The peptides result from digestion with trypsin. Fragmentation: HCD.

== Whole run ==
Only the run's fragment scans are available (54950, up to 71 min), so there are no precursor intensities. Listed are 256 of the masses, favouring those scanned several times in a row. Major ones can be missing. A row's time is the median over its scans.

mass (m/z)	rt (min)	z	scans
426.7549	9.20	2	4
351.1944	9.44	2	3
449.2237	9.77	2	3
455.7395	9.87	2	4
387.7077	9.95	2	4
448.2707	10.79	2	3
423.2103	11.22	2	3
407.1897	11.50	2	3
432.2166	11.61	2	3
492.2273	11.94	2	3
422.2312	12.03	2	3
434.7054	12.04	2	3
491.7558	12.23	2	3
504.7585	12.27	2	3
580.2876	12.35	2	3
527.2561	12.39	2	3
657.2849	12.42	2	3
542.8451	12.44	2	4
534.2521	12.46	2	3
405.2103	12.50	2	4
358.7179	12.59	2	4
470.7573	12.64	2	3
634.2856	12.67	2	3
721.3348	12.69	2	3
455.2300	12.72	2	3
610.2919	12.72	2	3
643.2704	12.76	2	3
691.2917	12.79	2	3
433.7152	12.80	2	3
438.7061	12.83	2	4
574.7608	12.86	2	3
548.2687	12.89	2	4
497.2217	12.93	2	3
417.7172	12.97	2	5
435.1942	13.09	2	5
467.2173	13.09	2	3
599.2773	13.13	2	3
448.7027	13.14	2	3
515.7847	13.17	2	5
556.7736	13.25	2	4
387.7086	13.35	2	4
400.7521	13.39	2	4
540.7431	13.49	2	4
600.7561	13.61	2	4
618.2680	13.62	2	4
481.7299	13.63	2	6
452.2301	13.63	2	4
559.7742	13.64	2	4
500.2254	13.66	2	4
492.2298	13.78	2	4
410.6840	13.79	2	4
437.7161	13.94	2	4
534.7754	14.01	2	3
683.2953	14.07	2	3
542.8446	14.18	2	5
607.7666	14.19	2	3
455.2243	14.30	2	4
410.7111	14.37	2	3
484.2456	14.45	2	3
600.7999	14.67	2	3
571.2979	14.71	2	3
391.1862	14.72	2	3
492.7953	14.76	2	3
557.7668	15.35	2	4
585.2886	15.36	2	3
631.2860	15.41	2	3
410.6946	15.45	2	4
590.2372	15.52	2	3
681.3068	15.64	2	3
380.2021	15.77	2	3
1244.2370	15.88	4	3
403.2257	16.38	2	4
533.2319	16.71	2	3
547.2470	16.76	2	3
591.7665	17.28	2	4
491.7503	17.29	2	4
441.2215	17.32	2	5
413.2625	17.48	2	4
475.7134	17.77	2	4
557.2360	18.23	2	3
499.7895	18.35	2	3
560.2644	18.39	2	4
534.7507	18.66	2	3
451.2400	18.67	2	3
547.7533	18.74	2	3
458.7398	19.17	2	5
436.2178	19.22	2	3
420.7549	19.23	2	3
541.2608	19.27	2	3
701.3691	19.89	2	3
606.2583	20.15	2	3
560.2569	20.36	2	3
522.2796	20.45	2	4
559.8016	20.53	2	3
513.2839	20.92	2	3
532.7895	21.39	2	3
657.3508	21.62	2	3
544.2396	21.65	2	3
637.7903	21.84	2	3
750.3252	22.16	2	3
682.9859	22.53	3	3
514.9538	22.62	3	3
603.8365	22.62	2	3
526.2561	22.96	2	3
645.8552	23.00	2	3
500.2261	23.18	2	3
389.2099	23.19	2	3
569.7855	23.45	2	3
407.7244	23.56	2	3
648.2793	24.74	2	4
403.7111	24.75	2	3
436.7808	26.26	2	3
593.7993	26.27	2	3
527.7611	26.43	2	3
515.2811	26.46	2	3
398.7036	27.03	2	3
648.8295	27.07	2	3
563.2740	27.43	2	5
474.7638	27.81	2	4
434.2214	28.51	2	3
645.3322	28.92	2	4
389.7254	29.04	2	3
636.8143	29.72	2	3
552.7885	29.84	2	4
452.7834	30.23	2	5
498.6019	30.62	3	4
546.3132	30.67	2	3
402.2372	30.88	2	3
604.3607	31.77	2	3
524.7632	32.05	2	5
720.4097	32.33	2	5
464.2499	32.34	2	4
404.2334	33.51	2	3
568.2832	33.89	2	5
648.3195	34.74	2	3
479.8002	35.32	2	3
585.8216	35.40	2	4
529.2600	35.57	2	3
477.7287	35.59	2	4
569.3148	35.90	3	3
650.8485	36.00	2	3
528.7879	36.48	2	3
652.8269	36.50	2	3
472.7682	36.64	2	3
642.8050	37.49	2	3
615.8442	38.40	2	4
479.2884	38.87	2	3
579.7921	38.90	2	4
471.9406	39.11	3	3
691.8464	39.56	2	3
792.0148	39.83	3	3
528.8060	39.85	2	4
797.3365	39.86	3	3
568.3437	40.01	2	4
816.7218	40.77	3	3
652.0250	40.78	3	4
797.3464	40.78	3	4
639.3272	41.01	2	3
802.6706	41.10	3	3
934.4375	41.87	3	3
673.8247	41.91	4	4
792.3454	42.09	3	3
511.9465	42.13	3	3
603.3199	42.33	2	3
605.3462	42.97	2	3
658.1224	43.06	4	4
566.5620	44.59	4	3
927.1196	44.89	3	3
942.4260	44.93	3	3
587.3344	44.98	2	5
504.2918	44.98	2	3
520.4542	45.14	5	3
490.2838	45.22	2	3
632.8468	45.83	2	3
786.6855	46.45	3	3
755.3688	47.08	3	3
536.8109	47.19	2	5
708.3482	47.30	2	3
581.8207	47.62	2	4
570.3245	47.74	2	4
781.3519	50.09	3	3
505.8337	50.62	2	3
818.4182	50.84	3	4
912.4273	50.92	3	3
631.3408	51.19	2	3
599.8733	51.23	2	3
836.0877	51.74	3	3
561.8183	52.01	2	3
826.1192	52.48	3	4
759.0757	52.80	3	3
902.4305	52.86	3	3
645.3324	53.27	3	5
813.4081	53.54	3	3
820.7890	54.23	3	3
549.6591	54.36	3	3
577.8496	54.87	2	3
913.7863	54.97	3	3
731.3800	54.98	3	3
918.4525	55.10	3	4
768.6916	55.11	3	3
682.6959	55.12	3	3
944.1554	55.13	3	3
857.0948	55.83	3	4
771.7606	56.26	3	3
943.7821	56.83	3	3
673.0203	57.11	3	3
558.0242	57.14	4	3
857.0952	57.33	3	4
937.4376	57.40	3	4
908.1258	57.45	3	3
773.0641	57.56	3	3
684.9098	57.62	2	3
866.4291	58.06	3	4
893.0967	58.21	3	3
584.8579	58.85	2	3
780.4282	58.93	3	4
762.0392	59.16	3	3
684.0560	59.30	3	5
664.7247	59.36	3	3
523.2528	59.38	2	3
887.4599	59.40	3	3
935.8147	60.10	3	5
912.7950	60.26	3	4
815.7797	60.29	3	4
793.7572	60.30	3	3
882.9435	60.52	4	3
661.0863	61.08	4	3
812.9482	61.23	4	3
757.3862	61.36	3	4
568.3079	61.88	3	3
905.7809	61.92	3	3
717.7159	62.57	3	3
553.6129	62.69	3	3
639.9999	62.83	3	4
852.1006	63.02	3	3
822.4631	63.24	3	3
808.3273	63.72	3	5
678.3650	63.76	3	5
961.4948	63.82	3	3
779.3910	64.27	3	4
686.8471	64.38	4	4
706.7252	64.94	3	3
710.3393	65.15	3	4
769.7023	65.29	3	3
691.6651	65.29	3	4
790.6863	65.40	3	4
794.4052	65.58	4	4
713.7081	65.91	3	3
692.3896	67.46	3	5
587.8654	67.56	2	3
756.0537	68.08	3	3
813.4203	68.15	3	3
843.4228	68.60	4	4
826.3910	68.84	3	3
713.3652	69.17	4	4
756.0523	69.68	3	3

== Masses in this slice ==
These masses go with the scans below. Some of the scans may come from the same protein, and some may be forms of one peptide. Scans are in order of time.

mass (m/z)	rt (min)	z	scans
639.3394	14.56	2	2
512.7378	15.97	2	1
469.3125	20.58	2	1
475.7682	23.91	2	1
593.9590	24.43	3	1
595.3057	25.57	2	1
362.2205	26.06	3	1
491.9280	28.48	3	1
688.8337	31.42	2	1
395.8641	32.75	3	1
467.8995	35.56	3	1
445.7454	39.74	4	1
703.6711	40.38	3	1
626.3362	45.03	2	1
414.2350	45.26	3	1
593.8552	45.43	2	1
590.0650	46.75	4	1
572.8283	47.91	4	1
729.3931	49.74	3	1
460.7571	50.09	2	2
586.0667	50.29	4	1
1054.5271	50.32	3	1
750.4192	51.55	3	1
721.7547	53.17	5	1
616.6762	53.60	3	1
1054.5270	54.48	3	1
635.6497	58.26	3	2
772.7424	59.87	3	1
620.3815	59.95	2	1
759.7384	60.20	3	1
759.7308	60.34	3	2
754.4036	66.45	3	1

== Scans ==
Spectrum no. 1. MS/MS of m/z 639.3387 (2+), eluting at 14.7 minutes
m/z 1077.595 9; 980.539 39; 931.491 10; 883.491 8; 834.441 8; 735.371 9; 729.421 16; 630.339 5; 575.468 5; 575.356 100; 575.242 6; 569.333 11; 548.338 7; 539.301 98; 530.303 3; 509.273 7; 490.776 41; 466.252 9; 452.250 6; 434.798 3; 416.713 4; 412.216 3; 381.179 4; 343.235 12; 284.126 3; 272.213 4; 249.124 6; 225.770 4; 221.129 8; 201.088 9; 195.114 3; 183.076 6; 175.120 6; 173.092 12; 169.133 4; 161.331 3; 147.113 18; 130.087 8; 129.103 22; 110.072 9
Ions assigned: {"147.11": "y1", "343.24": "y3", "569.33": "y5", "883.49": "y8", "980.54": "y9", "490.78": "y9^2", "1077.60": "y10", "539.30": "y10^2", "201.09": "b2", "129.10": "y1-18", "130.09": "y1-17", "530.30": "y10-18^2", "183.08": "b2-18", "173.09": "a2", "630.34": "precursor-18^2", "195.11": "int. PP", "284.13": "int. PGE", "381.18": "int. PPGE", "452.25": "int. KPEP", "509.27": "int. PPGEK"}
Possible sequences:
- EAPPGEKPEPVK [near certain]

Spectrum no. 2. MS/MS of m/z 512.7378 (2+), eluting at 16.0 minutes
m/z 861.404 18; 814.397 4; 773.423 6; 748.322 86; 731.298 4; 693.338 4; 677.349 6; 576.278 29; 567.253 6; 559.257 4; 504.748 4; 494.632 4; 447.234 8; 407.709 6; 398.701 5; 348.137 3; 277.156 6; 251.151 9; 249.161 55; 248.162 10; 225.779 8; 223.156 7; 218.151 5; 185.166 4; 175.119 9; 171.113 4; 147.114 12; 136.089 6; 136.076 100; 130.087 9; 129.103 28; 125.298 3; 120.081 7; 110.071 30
Ions assigned: {"175.12": "y1", "447.23": "y4", "576.28": "y5", "748.32": "y7", "861.40": "y8", "277.16": "b2", "559.26": "y5-17", "731.30": "y7-17", "249.16": "a2", "171.11": "int. IG", "136.08": "immonium Y"}
Possible sequences:
- YIGDEGQSR [toss-up]
- YLGDEGQSR [toss-up]
Leucine and isoleucine cannot be told apart here.

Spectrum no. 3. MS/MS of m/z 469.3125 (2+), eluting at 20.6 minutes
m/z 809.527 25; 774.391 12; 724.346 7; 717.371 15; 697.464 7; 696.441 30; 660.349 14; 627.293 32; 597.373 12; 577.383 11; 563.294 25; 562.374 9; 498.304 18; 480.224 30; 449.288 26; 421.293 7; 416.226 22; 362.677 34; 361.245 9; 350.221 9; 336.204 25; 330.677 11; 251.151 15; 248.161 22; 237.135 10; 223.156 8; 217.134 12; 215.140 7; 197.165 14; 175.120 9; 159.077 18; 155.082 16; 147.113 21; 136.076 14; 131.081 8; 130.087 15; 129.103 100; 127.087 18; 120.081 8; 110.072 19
Ions assigned: {"147.11": "y1", "248.16": "y2", "361.25": "y3", "498.30": "y4", "597.37": "y5", "696.44": "y6", "809.53": "y7", "577.38": "b5", "129.10": "y1-18", "130.09": "y1-17", "336.20": "int. VVH", "350.22": "int. VHI", "449.29": "int. LVVH", "110.07": "immonium H"}
Possible sequences:
- KLVVHITK [near certain]

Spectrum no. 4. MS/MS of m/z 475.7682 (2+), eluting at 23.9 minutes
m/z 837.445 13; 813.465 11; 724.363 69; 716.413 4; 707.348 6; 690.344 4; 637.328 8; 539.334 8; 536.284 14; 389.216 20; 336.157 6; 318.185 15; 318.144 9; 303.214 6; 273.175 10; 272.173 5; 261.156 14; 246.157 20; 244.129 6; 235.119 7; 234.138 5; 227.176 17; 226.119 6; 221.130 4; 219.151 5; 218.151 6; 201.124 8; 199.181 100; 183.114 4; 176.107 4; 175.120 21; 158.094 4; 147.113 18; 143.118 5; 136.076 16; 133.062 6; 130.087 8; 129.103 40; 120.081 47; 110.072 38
Ions assigned: {"147.11": "y1", "261.16": "y2", "389.22": "y4", "536.28": "y5", "637.33": "y6", "724.36": "y7", "837.45": "y8", "227.18": "b2", "129.10": "y1-18", "130.09": "y1-17", "244.13": "y2-17", "199.18": "a2", "183.11": "int. IS-18", "201.12": "int. IS", "318.14": "int. STF-18", "336.16": "int. STF", "120.08": "immonium F"}
Possible sequences:
- IISTFAGNK [near certain]

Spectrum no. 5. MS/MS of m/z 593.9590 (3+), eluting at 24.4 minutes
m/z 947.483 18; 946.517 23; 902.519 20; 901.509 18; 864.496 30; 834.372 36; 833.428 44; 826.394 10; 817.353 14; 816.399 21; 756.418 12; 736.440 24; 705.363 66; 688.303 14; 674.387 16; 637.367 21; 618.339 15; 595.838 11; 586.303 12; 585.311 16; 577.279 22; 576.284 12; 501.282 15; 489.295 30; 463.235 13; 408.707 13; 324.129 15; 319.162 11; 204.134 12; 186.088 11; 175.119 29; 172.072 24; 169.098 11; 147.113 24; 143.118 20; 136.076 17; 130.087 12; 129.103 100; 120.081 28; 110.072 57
Ions assigned: {"147.11": "y1", "489.30": "y3", "618.34": "y4", "705.36": "y5", "833.43": "y6", "946.52": "y7", "826.39": "y13^2", "576.28": "b5", "834.37": "b7", "129.10": "y1-18", "130.09": "y1-17", "816.40": "y6-17", "408.71": "y6-17^2", "688.30": "b6-17", "120.08": "immonium F"}
Possible sequences:
- KFADNEELQSEWRK [near certain]
Probable co-eluting peptide: EGHQVTLFTR (2+), giving y1 175.12, b3 324.13, y5 637.37, y6 736.44, y7 864.50

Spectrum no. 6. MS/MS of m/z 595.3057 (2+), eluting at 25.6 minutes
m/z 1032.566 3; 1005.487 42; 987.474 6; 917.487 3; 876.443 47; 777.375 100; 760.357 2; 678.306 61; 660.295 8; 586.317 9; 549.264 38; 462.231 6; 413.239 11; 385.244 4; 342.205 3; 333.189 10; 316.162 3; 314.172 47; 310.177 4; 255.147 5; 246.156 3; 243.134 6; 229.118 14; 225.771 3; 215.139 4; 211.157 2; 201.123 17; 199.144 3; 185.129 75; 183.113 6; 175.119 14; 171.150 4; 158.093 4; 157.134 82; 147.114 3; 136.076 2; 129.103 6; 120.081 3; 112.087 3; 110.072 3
Ions assigned: {"175.12": "y1", "246.16": "y2", "333.19": "y3", "462.23": "y4", "549.26": "y5", "678.31": "y6", "777.38": "y7", "876.44": "y8", "1005.49": "y9", "185.13": "b2", "314.17": "b3", "413.24": "b4", "158.09": "y1-17", "316.16": "y3-17", "660.30": "y6-18", "987.47": "y9-18", "157.13": "a2", "385.24": "a4", "171.15": "int. VV-28", "199.14": "int. VV", "201.12": "int. EV-28", "215.14": "int. LE-28", "229.12": "int. EV", "243.13": "int. LE", "342.21": "int. LEV", "112.09": "immonium R-17"}
Possible sequences:
- ALEVVESESAR [near certain]

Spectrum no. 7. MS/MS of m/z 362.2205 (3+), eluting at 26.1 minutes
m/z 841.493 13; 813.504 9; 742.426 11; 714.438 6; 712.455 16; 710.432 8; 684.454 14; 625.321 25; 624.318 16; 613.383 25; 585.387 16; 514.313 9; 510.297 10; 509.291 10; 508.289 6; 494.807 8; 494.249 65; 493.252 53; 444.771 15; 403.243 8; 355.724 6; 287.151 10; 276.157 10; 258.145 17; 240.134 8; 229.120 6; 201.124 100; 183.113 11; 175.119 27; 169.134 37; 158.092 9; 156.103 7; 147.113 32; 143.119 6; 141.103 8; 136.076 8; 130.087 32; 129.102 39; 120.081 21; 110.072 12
Ions assigned: {"147.11": "y1", "276.16": "y2", "444.77": "y7^2", "710.43": "b6", "355.72": "b6^2", "129.10": "y1-18", "130.09": "y1-17", "258.15": "y2-18", "169.13": "a2", "514.31": "int. FRPL", "120.08": "immonium F"}
Possible sequences:
- PVFRPLVEK [near certain]
Protein: L-ascorbate peroxidase (LOC123097814, A0A3B6JL78)

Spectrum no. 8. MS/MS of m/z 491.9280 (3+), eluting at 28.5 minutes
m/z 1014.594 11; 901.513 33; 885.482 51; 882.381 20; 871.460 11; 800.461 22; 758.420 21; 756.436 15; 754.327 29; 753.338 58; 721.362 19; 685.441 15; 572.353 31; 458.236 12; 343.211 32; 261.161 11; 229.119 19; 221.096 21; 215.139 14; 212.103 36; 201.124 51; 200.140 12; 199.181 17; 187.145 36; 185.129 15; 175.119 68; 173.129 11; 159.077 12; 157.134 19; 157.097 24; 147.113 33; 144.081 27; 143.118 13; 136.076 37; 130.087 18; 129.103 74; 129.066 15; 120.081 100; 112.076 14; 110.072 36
Ions assigned: {"175.12": "y1", "343.21": "y3", "572.35": "y5", "685.44": "y6", "800.46": "y7", "901.51": "y8", "1014.59": "y9", "221.10": "a2"}
Possible sequences:
- M(ox)TPNITDITKPAR [near certain]

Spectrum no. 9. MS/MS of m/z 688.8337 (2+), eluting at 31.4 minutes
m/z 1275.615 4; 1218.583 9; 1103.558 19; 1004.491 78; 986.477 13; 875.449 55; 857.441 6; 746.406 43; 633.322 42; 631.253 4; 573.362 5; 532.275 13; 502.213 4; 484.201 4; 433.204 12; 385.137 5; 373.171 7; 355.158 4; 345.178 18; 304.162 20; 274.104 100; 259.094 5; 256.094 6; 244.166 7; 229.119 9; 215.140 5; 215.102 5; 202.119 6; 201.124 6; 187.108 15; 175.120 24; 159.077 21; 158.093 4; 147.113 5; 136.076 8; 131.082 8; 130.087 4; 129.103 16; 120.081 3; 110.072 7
Ions assigned: {"175.12": "y1", "304.16": "y2", "433.20": "y3", "532.28": "y4", "633.32": "y5", "746.41": "y6", "875.45": "y7", "1004.49": "y8", "1103.56": "y9", "1218.58": "y10", "1275.62": "y11", "159.08": "b2", "274.10": "b3", "373.17": "b4", "502.21": "b5", "631.25": "b6", "158.09": "y1-17", "857.44": "y7-18", "986.48": "y8-18", "256.09": "b3-18", "355.16": "b4-18", "484.20": "b5-18", "131.08": "a2", "345.18": "a4", "187.11": "int. DV-28", "201.12": "int. TV", "215.10": "int. DV", "215.14": "int. LT", "229.12": "int. VE", "259.09": "int. EE"}
Possible sequences:
- TGDVEELTVEER [near certain]

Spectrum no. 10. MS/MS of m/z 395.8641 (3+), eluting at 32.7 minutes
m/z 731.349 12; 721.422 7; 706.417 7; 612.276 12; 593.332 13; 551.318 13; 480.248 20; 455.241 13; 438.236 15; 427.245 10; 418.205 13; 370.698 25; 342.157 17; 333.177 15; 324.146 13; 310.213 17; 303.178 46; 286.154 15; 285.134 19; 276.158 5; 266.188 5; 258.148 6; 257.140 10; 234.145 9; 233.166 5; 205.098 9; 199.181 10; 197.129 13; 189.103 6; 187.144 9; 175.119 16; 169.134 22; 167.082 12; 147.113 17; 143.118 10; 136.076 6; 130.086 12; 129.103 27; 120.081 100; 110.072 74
Ions assigned: {"175.12": "y1", "303.18": "y2", "418.21": "y3", "731.35": "y6", "285.13": "b2", "342.16": "b3", "455.24": "b4", "286.15": "y2-17", "324.15": "b3-18", "257.14": "a2", "427.25": "a4", "167.08": "int. S(-h2o)P", "205.10": "int. FG", "110.07": "immonium H", "120.08": "immonium F"}
Possible sequences:
- HFGLFS(-h2o)PDQR [likely]
- HFGLFSPD(-h2o)QR [long shot]
The fragments leave the site open.

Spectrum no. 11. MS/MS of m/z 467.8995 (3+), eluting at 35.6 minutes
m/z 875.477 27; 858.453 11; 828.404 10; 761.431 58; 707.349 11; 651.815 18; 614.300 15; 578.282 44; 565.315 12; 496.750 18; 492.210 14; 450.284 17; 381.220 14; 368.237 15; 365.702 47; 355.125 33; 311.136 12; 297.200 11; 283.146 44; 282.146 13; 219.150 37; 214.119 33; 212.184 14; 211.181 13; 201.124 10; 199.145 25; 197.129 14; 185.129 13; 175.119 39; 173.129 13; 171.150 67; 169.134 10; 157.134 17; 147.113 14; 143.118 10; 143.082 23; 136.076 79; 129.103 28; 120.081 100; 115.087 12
Ions assigned: {"175.12": "y1", "365.70": "y6^2", "496.75": "y8^2", "578.28": "y9^2", "651.82": "y10^2", "614.30": "b10^2", "219.15": "a2", "120.08": "immonium F", "136.08": "immonium Y"}
Possible sequences:
- VFYFDVGENRR [near certain]

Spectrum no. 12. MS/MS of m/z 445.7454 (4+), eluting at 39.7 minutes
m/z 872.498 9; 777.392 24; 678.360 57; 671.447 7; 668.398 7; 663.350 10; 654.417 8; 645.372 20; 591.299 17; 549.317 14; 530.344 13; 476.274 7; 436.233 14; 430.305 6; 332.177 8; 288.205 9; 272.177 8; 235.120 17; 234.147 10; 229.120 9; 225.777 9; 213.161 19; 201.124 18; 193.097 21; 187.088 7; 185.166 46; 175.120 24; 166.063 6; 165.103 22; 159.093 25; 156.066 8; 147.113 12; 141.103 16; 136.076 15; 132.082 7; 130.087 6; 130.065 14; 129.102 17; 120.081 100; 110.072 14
Ions assigned: {"175.12": "y1", "530.34": "y4", "645.37": "y5", "872.50": "y7", "110.07": "immonium H", "120.08": "immonium F", "159.09": "immonium W"}
Possible sequences:
- FQPHLVWNLDQVKR [very likely]

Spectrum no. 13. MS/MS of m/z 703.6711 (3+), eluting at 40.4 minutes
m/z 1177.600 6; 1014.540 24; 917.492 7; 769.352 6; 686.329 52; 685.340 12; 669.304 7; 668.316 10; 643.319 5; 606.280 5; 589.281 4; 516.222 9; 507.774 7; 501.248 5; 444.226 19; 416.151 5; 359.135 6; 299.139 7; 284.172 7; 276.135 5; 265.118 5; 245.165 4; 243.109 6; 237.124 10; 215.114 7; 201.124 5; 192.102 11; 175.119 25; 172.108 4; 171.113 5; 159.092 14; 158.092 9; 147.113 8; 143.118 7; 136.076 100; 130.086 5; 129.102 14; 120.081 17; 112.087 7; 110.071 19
Ions assigned: {"147.11": "y1", "284.17": "y2", "917.49": "y8", "1014.54": "y9", "507.77": "y9^2", "1177.60": "y10", "265.12": "b2", "769.35": "b7", "129.10": "y1-18", "130.09": "y1-17", "237.12": "a2", "201.12": "int. SI", "243.11": "int. GGQ", "276.14": "int. FQ", "110.07": "immonium H", "120.08": "immonium F", "136.08": "immonium Y"}
Possible sequences:
- YTGGQVYYYPSFQASIHK [very likely]

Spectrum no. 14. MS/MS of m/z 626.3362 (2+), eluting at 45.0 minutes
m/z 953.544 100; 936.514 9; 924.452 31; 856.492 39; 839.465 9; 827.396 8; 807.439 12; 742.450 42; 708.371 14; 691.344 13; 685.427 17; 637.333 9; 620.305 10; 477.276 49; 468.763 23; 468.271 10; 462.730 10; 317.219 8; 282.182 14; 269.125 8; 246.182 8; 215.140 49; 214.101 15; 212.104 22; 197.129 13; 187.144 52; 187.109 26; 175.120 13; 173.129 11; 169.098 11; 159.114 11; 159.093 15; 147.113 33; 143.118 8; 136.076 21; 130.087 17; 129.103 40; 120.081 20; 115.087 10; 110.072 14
Ions assigned: {"147.11": "y1", "246.18": "y2", "827.40": "y7", "924.45": "y8", "462.73": "y8^2", "215.14": "b2", "129.10": "y1-18", "130.09": "y1-17", "197.13": "b2-18", "187.14": "a2", "136.08": "immonium Y"}
Possible sequences:
- TIIPTEYMGVK [near certain]

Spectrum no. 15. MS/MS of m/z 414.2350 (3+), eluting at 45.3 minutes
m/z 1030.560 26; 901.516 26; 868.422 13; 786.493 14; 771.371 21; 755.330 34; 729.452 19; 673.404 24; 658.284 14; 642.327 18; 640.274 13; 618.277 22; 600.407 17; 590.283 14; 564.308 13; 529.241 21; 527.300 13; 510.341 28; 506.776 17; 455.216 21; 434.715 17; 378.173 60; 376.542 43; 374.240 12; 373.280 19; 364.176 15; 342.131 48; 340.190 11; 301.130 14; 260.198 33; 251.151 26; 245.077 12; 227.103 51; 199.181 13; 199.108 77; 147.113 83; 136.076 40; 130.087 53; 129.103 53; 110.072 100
Ions assigned: {"147.11": "y1", "260.20": "y2", "373.28": "y3", "510.34": "y4", "673.40": "y5", "786.49": "y6", "901.52": "y7", "1030.56": "y8", "564.31": "y9^2", "376.54": "y9^3", "340.19": "b3", "455.22": "b4", "868.42": "b7", "434.72": "b7^2", "129.10": "y1-18", "130.09": "y1-17", "506.78": "y8-18^2", "199.11": "int. PE-28", "227.10": "int. PE", "245.08": "int. ED", "251.15": "int. HL", "301.13": "int. YH", "342.13": "int. PED", "527.30": "int. LYHL", "529.24": "int. DLYH", "618.28": "int. PEDLY", "110.07": "immonium H", "136.08": "immonium Y"}
Possible sequences:
- IPEDLYHLIK [near certain]

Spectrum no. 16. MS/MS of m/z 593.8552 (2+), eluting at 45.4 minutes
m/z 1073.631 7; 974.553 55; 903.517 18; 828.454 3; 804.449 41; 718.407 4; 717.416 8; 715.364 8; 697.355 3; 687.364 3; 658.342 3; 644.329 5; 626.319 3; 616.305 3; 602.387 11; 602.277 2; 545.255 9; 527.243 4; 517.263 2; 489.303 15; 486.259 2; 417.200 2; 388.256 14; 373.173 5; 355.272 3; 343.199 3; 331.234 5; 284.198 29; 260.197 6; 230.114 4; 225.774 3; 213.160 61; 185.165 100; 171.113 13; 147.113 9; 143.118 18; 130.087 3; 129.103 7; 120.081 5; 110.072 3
Ions assigned: {"147.11": "y1", "260.20": "y2", "331.23": "y3", "388.26": "y4", "489.30": "y5", "602.39": "y6", "717.42": "y7", "804.45": "y8", "903.52": "y9", "974.55": "y10", "213.16": "b2", "284.20": "b3", "129.10": "y1-18", "130.09": "y1-17", "185.17": "a2", "143.12": "int. AV-28", "171.11": "int. AV", "230.11": "int. TGA", "343.20": "int. ITGA", "373.17": "int. AVSD", "417.20": "int. SDIT"}
Possible sequences:
- VIAVSDITGAIK [likely]
- IVAVSDITGAIK [long shot]
The evidence is split between these peptides.

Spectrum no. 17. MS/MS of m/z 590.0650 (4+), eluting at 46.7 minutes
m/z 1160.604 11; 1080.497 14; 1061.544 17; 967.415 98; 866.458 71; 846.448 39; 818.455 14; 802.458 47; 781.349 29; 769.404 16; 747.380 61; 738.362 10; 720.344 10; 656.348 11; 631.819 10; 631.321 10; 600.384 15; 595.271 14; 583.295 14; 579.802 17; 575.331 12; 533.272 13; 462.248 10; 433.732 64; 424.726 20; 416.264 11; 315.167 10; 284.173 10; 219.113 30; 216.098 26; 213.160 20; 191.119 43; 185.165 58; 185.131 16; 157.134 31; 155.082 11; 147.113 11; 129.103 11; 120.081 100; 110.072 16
Ions assigned: {"147.11": "y1", "284.17": "y2", "769.40": "y7", "866.46": "y8", "433.73": "y8^2", "219.11": "b2", "533.27": "b5", "129.10": "y1-18", "802.46": "y8-64", "631.32": "b13-18^2", "631.82": "b13-17^2", "191.12": "a2", "155.08": "int. PG", "157.13": "int. AI-28", "185.13": "int. AI", "185.17": "int. VI-28", "213.16": "int. VI", "216.10": "int. TN", "315.17": "int. TNV", "462.25": "int. PGVHA", "575.33": "int. PGVHAI", "583.30": "int. PGPM(ox)LA", "110.07": "immonium H", "120.08": "immonium F"}
Possible sequences:
- FATNVPGVHAIGDVIPGPM(ox)LAHK [very likely]

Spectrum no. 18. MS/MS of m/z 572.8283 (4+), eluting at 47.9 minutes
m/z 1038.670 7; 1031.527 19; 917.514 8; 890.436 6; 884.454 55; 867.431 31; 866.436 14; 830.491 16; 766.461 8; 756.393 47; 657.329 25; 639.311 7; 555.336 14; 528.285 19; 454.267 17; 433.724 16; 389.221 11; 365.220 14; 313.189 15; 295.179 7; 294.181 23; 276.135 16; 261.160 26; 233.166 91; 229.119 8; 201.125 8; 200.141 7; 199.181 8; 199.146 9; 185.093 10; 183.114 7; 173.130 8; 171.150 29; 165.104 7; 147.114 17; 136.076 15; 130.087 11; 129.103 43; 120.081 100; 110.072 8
Ions assigned: {"147.11": "y1", "233.17": "y6^3", "1038.67": "y9", "454.27": "y12^3", "830.49": "y15^2", "199.15": "b2", "129.10": "y1-18", "130.09": "y1-17", "171.15": "a2", "110.07": "immonium H"}
Possible sequences:
- VVETTVEAVNAHLDILRPAIK [very likely]
Probable co-eluting peptide: LFQVEYAFK (2+), giving b2 261.16, y2 294.18, y3 365.22, b3 389.22, y4 528.29, y5 657.33, y6 756.39, y7 884.45, y8 1031.53

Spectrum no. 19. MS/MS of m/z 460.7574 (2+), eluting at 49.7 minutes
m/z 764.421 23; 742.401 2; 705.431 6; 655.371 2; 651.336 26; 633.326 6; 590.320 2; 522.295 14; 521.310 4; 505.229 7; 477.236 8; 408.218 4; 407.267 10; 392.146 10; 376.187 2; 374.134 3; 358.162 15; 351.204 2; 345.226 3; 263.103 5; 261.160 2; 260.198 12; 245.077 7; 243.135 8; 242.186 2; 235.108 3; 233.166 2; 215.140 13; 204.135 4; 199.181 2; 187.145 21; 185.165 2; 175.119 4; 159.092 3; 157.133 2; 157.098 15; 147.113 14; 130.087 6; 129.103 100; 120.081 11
Ions assigned: {"147.11": "y1", "260.20": "y2", "407.27": "y3", "522.30": "y4", "651.34": "y5", "764.42": "y6", "157.10": "b2", "130.09": "y1-17", "633.33": "y5-18", "129.10": "a2", "242.19": "a3", "215.14": "int. IE-28", "233.17": "int. FL-28", "235.11": "int. DF-28", "243.14": "int. IE", "245.08": "int. ED", "261.16": "int. FL", "263.10": "int. DF", "358.16": "int. IED", "374.13": "int. EDF-18", "376.19": "int. DFL", "392.15": "int. EDF", "505.23": "int. IEDF", "120.08": "immonium F"}
Possible sequences:
- GVIEDFLK [near certain]

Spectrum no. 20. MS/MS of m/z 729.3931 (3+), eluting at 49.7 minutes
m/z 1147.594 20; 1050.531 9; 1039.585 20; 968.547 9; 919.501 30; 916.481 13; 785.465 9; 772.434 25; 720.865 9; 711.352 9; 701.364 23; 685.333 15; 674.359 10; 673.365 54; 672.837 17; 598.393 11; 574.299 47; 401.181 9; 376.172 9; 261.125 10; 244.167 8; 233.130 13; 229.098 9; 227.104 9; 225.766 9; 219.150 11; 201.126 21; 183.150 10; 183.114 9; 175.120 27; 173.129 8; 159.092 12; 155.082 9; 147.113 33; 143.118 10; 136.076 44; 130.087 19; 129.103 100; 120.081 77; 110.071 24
Ions assigned: {"175.12": "y1", "574.30": "y5", "673.37": "y6", "772.43": "y7", "919.50": "y8", "1050.53": "y9", "1147.59": "y10", "598.39": "b6", "968.55": "b10", "1039.59": "b11", "401.18": "y3-17", "173.13": "int. IS-28", "183.11": "int. IS-18", "201.13": "int. IS", "376.17": "int. PMF", "120.08": "immonium F"}
Possible sequences:
- KVVISAPSADAPMFVVGVNER [very likely]

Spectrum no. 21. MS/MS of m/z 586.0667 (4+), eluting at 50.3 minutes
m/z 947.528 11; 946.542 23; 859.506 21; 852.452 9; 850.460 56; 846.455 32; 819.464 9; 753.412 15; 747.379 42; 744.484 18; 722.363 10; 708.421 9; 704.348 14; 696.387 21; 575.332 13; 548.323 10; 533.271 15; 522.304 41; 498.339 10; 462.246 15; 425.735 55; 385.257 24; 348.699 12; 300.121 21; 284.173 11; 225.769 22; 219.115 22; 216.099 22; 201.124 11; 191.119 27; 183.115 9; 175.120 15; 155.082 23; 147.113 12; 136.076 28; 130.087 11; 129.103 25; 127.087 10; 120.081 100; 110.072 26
Compared with scan 17, the neutral mass is about 15.99 Da lighter. Recurring here: that scan's b2, b5, y1 and y2. Shifted by that mass, divided by the ion's charge: that scan's y7 to 753.41, y8 to 850.46, y8^2 to 425.74.
Ions assigned: {"147.11": "y1", "284.17": "y2", "696.39": "y6", "348.70": "y6^2", "753.41": "y7", "850.46": "y8", "425.74": "y8^2", "219.12": "b2", "533.27": "b5", "462.25": "b9^2", "129.10": "y1-18", "130.09": "y1-17", "191.12": "a2", "127.09": "int. PG-28", "155.08": "int. PG", "216.10": "int. TN", "575.33": "int. PGVHAI", "110.07": "immonium H", "120.08": "immonium F"}
Possible sequences:
- FATNVPGVHAIGDVIPGPMLAHK [very likely]

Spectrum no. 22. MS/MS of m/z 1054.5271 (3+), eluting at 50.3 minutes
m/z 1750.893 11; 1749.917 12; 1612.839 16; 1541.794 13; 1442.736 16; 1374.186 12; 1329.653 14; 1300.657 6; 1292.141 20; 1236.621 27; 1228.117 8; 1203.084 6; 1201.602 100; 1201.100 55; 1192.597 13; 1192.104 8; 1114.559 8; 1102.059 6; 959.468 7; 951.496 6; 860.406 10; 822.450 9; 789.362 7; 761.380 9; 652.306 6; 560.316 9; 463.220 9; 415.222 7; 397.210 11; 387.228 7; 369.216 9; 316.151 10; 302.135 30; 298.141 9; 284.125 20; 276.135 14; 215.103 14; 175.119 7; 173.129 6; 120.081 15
Ions assigned: {"175.12": "y1", "560.32": "y5", "822.45": "y7", "951.50": "y8", "1114.56": "y9", "1201.60": "y10", "1329.65": "y11", "1442.74": "y12", "1541.79": "y13", "1612.84": "y14", "1749.92": "y15", "1102.06": "y20^2", "1201.10": "y22^2", "1236.62": "y23^2", "1300.66": "y24^2", "1374.19": "y25^2", "215.10": "b2", "302.14": "b3", "415.22": "b4", "761.38": "b7", "1192.10": "y22-18^2", "1192.60": "y22-17^2", "1228.12": "y23-17^2", "1292.14": "y24-17^2", "284.13": "b3-18", "397.21": "b4-18", "387.23": "a4", "276.14": "int. FQ", "298.14": "int. DSL-18", "316.15": "int. DSL", "463.22": "int. DSLF", "120.08": "immonium F"}
Possible sequences:
- VDSLFQAPTGTGTHHAVLQSYEYVSQGLR [near certain]

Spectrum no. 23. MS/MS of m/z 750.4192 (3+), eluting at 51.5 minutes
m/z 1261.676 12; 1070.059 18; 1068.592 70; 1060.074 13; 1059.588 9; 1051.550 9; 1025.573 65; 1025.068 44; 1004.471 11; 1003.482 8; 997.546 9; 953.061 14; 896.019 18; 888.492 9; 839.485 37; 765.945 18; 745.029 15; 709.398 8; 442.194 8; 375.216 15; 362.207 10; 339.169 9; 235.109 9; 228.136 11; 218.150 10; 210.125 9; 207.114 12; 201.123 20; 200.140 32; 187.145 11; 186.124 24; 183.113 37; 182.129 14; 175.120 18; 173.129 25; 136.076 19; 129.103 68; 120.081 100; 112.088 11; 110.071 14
Ions assigned: {"175.12": "y1", "888.49": "y9", "1051.55": "y10", "1261.68": "y12", "709.40": "y13^2", "765.95": "y14^2", "839.49": "y15^2", "896.02": "y16^2", "1025.07": "y19^2", "1068.59": "y20^2", "201.12": "b2", "1059.59": "y20-18^2", "1060.07": "y20-17^2", "183.11": "b2-18", "442.19": "b5-17", "173.13": "a2", "200.14": "int. NL-28", "207.11": "int. YA-28", "228.14": "int. NL", "235.11": "int. YA", "112.09": "immonium R-17", "120.08": "immonium F", "136.08": "immonium Y", "1025.57": "y19^2 13C"}
Possible sequences:
- ISGSNLFIRPIYAGNALSTVR [near certain]

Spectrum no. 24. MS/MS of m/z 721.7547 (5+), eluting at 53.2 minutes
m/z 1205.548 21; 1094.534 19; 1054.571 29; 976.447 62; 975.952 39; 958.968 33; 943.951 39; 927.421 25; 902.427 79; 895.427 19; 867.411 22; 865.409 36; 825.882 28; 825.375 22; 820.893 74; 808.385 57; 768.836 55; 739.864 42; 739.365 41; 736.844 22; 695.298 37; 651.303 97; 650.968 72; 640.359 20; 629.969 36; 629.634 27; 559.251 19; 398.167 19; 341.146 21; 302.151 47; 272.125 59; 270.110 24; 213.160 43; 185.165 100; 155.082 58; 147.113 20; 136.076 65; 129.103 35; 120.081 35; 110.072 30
Ions assigned: {"640.36": "y5", "1054.57": "y9", "739.37": "y13^2", "820.89": "y14^2", "902.43": "y15^2", "958.97": "y16^2", "1094.53": "y19^2", "695.30": "b6", "808.39": "b7", "865.41": "b8", "1205.55": "b11", "651.30": "b12-17^2", "270.11": "int. GPD", "272.13": "int. VGD", "341.15": "int. PDQ", "398.17": "int. GPDQ", "110.07": "immonium H", "136.08": "immonium Y", "739.86": "y13^2 13C"}
Possible sequences:
- IHEEEGIGPDQLVGDVLYYGDNHSEVVQLHSR [very likely]

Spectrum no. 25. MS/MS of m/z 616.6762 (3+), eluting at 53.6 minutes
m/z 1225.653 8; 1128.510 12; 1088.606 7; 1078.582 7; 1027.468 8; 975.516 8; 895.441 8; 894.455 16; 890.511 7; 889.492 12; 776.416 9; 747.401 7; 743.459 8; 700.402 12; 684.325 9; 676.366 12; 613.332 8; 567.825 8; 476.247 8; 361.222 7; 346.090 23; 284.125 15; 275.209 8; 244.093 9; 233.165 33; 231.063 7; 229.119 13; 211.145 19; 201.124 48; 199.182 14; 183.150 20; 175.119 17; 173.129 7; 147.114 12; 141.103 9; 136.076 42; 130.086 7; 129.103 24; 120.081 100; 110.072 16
Ions assigned: {"175.12": "y1", "894.46": "y9", "1078.58": "y11", "1225.65": "y12", "613.33": "y12^2", "199.18": "a2", "284.13": "int. PAD", "110.07": "immonium H", "120.08": "immonium F"}
Possible sequences:
- LIPADIFAIGAGHVNPSR [toss-up]
- LLPADIFAIGAGHVNPSR [long shot]
Leucine and isoleucine cannot be told apart here.
Probable co-eluting peptide: GSYTIVHLDLASLDSVR (3+), giving y3 361.22, y4 476.25, y6 676.37, y7 747.40, y9 975.52, y10 1088.61

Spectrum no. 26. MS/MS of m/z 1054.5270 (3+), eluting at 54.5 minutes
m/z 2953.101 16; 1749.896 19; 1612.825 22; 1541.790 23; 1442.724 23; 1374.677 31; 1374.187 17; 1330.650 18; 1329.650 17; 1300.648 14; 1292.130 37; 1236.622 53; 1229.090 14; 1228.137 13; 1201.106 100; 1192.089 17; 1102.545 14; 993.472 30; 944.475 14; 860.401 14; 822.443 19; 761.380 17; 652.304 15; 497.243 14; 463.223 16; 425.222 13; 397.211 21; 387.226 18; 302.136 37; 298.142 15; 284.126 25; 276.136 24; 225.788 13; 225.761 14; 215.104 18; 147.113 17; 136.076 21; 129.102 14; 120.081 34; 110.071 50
The same precursor as scan 22, but 4 min later. The peaks in common include that scan's y12, y13, y14, y15, y22^2, y23^2, y24^2 and y25^2.
Ions assigned: {"822.44": "y7", "1329.65": "y11", "1442.72": "y12", "1541.79": "y13", "1612.83": "y14", "1749.90": "y15", "1201.11": "y22^2", "1236.62": "y23^2", "1300.65": "y24^2", "1374.19": "y25^2", "215.10": "b2", "302.14": "b3", "761.38": "b7", "1192.09": "y22-18^2", "1292.13": "y24-17^2", "284.13": "b3-18", "397.21": "b4-18", "276.14": "int. FQ", "463.22": "int. DSLF", "110.07": "immonium H", "120.08": "immonium F", "136.08": "immonium Y", "1330.65": "y11 13C"}
Possible sequences:
- VDSLFQAPTGTGTHHAVLQSYEYVSQGLR [very likely]

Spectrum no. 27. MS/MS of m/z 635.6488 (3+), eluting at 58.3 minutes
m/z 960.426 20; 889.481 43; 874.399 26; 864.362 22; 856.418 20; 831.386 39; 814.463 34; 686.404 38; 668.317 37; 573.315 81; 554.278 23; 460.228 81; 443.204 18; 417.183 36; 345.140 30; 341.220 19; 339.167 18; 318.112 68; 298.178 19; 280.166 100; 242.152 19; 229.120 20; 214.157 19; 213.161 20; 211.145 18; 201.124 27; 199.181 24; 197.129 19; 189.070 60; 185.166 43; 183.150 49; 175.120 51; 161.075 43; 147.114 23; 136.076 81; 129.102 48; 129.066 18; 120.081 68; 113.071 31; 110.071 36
Ions assigned: {"175.12": "y1", "554.28": "y4", "668.32": "y5", "831.39": "y6", "960.43": "y7", "213.16": "b2", "341.22": "b3", "185.17": "a2", "345.14": "int. ESQ", "120.08": "immonium F", "136.08": "immonium Y"}
Possible sequences:
- VIQFLESQEYNMFTR [very likely]

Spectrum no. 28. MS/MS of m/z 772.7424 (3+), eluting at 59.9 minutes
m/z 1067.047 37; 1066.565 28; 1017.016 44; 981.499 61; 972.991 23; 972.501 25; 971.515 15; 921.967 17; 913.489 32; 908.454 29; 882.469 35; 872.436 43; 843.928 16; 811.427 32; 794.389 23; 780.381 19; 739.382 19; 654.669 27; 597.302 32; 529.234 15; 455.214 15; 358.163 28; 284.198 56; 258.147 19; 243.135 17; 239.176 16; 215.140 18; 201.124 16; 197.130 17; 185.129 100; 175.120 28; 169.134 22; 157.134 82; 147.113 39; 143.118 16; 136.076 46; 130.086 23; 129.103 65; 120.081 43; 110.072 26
Ions assigned: {"147.11": "y1", "981.50": "y19^2", "1017.02": "y20^2", "185.13": "b2", "284.20": "b3", "129.10": "y1-18", "130.09": "y1-17", "258.15": "y2-18", "972.50": "y19-18^2", "972.99": "y19-17^2", "157.13": "a2"}
Possible sequences:
- ALVAPASLIAQNAGIEGEVVVEK with a calcium ion in place of two protons (+37.947 Da); the site is not settled [toss-up]

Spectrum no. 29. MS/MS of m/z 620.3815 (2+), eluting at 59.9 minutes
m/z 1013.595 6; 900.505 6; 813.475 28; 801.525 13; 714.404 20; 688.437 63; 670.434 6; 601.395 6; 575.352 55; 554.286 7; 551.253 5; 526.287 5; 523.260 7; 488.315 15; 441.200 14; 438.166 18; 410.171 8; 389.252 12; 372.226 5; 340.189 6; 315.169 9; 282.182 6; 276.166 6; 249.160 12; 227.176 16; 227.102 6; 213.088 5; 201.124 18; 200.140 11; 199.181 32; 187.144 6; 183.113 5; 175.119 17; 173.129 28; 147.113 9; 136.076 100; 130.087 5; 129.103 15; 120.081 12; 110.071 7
Ions assigned: {"147.11": "y1", "488.32": "y4", "714.40": "y6", "813.48": "y7", "900.51": "y8", "1013.60": "y9", "227.18": "b2", "129.10": "y1-18", "130.09": "y1-17", "199.18": "a2", "340.19": "int. PEL"}
Possible sequences:
- LIISVPELLDK [near certain]

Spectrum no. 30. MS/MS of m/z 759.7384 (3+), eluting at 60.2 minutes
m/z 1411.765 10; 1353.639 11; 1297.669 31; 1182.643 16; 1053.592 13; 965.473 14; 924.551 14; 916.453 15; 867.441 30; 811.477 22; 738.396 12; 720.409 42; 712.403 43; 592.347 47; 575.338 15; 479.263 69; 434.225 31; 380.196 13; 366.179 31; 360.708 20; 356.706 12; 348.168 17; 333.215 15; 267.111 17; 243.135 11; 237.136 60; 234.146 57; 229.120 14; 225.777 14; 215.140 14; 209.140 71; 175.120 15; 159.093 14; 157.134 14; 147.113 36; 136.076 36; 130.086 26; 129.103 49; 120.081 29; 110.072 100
Ions assigned: {"147.11": "y1", "234.15": "y2", "333.22": "y3", "575.34": "y5", "712.40": "y6", "356.71": "y6^2", "811.48": "y7", "924.55": "y8", "1053.59": "y9", "1182.64": "y10", "1297.67": "y11", "237.14": "b2", "366.18": "b3", "479.26": "b4", "592.35": "b5", "720.41": "b6", "360.71": "b6^2", "867.44": "b7", "434.23": "b7^2", "1353.64": "b11", "916.45": "b15^2", "129.10": "y1-18", "130.09": "y1-17", "215.14": "y4-17^2", "348.17": "b3-18", "209.14": "a2", "229.12": "int. VE", "243.14": "int. EI", "267.11": "int. HE", "380.20": "int. HEI", "110.07": "immonium H"}
Possible sequences:
- HVEIIQM(ox)IDEELVHEIVSK [very likely]

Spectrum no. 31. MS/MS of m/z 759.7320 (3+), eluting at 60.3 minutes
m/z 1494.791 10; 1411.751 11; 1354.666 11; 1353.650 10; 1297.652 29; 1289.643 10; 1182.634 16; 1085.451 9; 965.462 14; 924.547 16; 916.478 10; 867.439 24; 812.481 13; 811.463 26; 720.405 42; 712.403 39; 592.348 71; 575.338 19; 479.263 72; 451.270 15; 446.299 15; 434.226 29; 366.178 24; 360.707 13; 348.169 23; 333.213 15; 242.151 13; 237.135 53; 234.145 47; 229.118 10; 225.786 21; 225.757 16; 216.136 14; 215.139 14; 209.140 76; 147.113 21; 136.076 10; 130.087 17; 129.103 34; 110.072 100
The same precursor as scan 30 and at about the same time. Recurring here: that scan's y2, y3, y5, y6, y7, y8, y10 and y11.
Ions assigned: {"147.11": "y1", "234.15": "y2", "333.21": "y3", "446.30": "y4", "575.34": "y5", "712.40": "y6", "811.46": "y7", "924.55": "y8", "1182.63": "y10", "1297.65": "y11", "237.14": "b2", "366.18": "b3", "479.26": "b4", "592.35": "b5", "720.41": "b6", "360.71": "b6^2", "867.44": "b7", "434.23": "b7^2", "1353.65": "b11", "129.10": "y1-18", "130.09": "y1-17", "216.14": "y2-18", "215.14": "y4-17^2", "348.17": "b3-18", "1289.64": "b11-64", "209.14": "a2", "451.27": "a4", "229.12": "int. VE", "242.15": "int. IQ", "110.07": "immonium H"}
Possible sequences:
- HVEIIQM(ox)IDEELVHEIVSK [near certain]

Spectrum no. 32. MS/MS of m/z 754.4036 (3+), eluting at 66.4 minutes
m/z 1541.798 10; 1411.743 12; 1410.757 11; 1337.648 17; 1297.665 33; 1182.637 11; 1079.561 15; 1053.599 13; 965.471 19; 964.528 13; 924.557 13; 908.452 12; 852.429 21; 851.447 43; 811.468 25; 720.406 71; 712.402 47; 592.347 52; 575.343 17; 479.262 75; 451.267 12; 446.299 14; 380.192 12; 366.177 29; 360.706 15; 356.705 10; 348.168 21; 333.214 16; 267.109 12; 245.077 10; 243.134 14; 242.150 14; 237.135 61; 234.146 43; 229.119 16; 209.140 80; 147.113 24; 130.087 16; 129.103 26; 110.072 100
Compared with scan 31, this peptide measures about 15.99 Da lighter. Recurring here: scan 31's y3, y4, y5, y6, y7, y8, y10 and y11. Moved by the same mass: scan 31's b7 to 851.45, b11 to 1337.65.
Ions assigned: {"147.11": "y1", "234.15": "y2", "333.21": "y3", "446.30": "y4", "575.34": "y5", "712.40": "y6", "356.71": "y6^2", "811.47": "y7", "924.56": "y8", "1053.60": "y9", "1182.64": "y10", "1297.67": "y11", "1410.76": "y12", "1541.80": "y13", "237.14": "b2", "366.18": "b3", "479.26": "b4", "592.35": "b5", "720.41": "b6", "360.71": "b6^2", "851.45": "b7", "964.53": "b8", "1079.56": "b9", "1337.65": "b11", "908.45": "b15^2", "129.10": "y1-18", "130.09": "y1-17", "348.17": "b3-18", "209.14": "a2", "451.27": "a4", "229.12": "int. VE", "242.15": "int. IQ", "243.13": "int. EI", "245.08": "int. DE", "267.11": "int. HE", "380.19": "int. HEI", "110.07": "immonium H"}
Possible sequences:
- HVEIIQMIDEELVHEIVSK [very likely]

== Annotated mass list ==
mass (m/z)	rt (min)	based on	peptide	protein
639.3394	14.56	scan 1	EAPPGEKPEPVK	-
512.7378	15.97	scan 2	YIGDEGQSR (I or L uncertain)	-
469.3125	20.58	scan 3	KLVVHITK	-
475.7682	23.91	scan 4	IISTFAGNK	-
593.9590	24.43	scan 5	KFADNEELQSEWRK	-
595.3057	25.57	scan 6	ALEVVESESAR	-
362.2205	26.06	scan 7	PVFRPLVEK	L-ascorbate peroxidase (A0A3B6JL78)
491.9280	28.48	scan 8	M(ox)TPNITDITKPAR	-
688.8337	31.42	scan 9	TGDVEELTVEER	-
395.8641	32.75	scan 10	HFGLFS(-h2o)PDQR (site uncertain)	-
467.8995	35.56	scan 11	VFYFDVGENRR	-
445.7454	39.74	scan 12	FQPHLVWNLDQVKR	-
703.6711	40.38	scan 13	YTGGQVYYYPSFQASIHK	-
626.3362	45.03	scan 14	TIIPTEYMGVK	-
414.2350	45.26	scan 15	IPEDLYHLIK	-
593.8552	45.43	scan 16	VIAVSDITGAIK (uncertain)	-
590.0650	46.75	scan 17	FATNVPGVHAIGDVIPGPM(ox)LAHK	-
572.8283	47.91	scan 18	VVETTVEAVNAHLDILRPAIK	-
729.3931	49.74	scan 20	KVVISAPSADAPMFVVGVNER	-
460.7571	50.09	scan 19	GVIEDFLK	-
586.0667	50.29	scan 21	FATNVPGVHAIGDVIPGPMLAHK	-
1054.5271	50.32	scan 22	VDSLFQAPTGTGTHHAVLQSYEYVSQGLR	-
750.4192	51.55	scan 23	ISGSNLFIRPIYAGNALSTVR	-
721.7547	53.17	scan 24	IHEEEGIGPDQLVGDVLYYGDNHSEVVQLHSR	-
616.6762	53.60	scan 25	LIPADIFAIGAGHVNPSR (only a guess)	-
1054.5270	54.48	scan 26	VDSLFQAPTGTGTHHAVLQSYEYVSQGLR	-
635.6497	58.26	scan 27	VIQFLESQEYNMFTR	-
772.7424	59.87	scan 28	ALVAPASLIAQNAGIEGEVVVEK, carrying a calcium ion in place of two protons (+37.947 Da) at an undetermined site (only a guess)	-
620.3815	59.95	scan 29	LIISVPELLDK	-
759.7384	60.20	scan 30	HVEIIQM(ox)IDEELVHEIVSK	-
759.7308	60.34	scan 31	HVEIIQM(ox)IDEELVHEIVSK	-
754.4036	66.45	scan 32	HVEIIQMIDEELVHEIVSK	-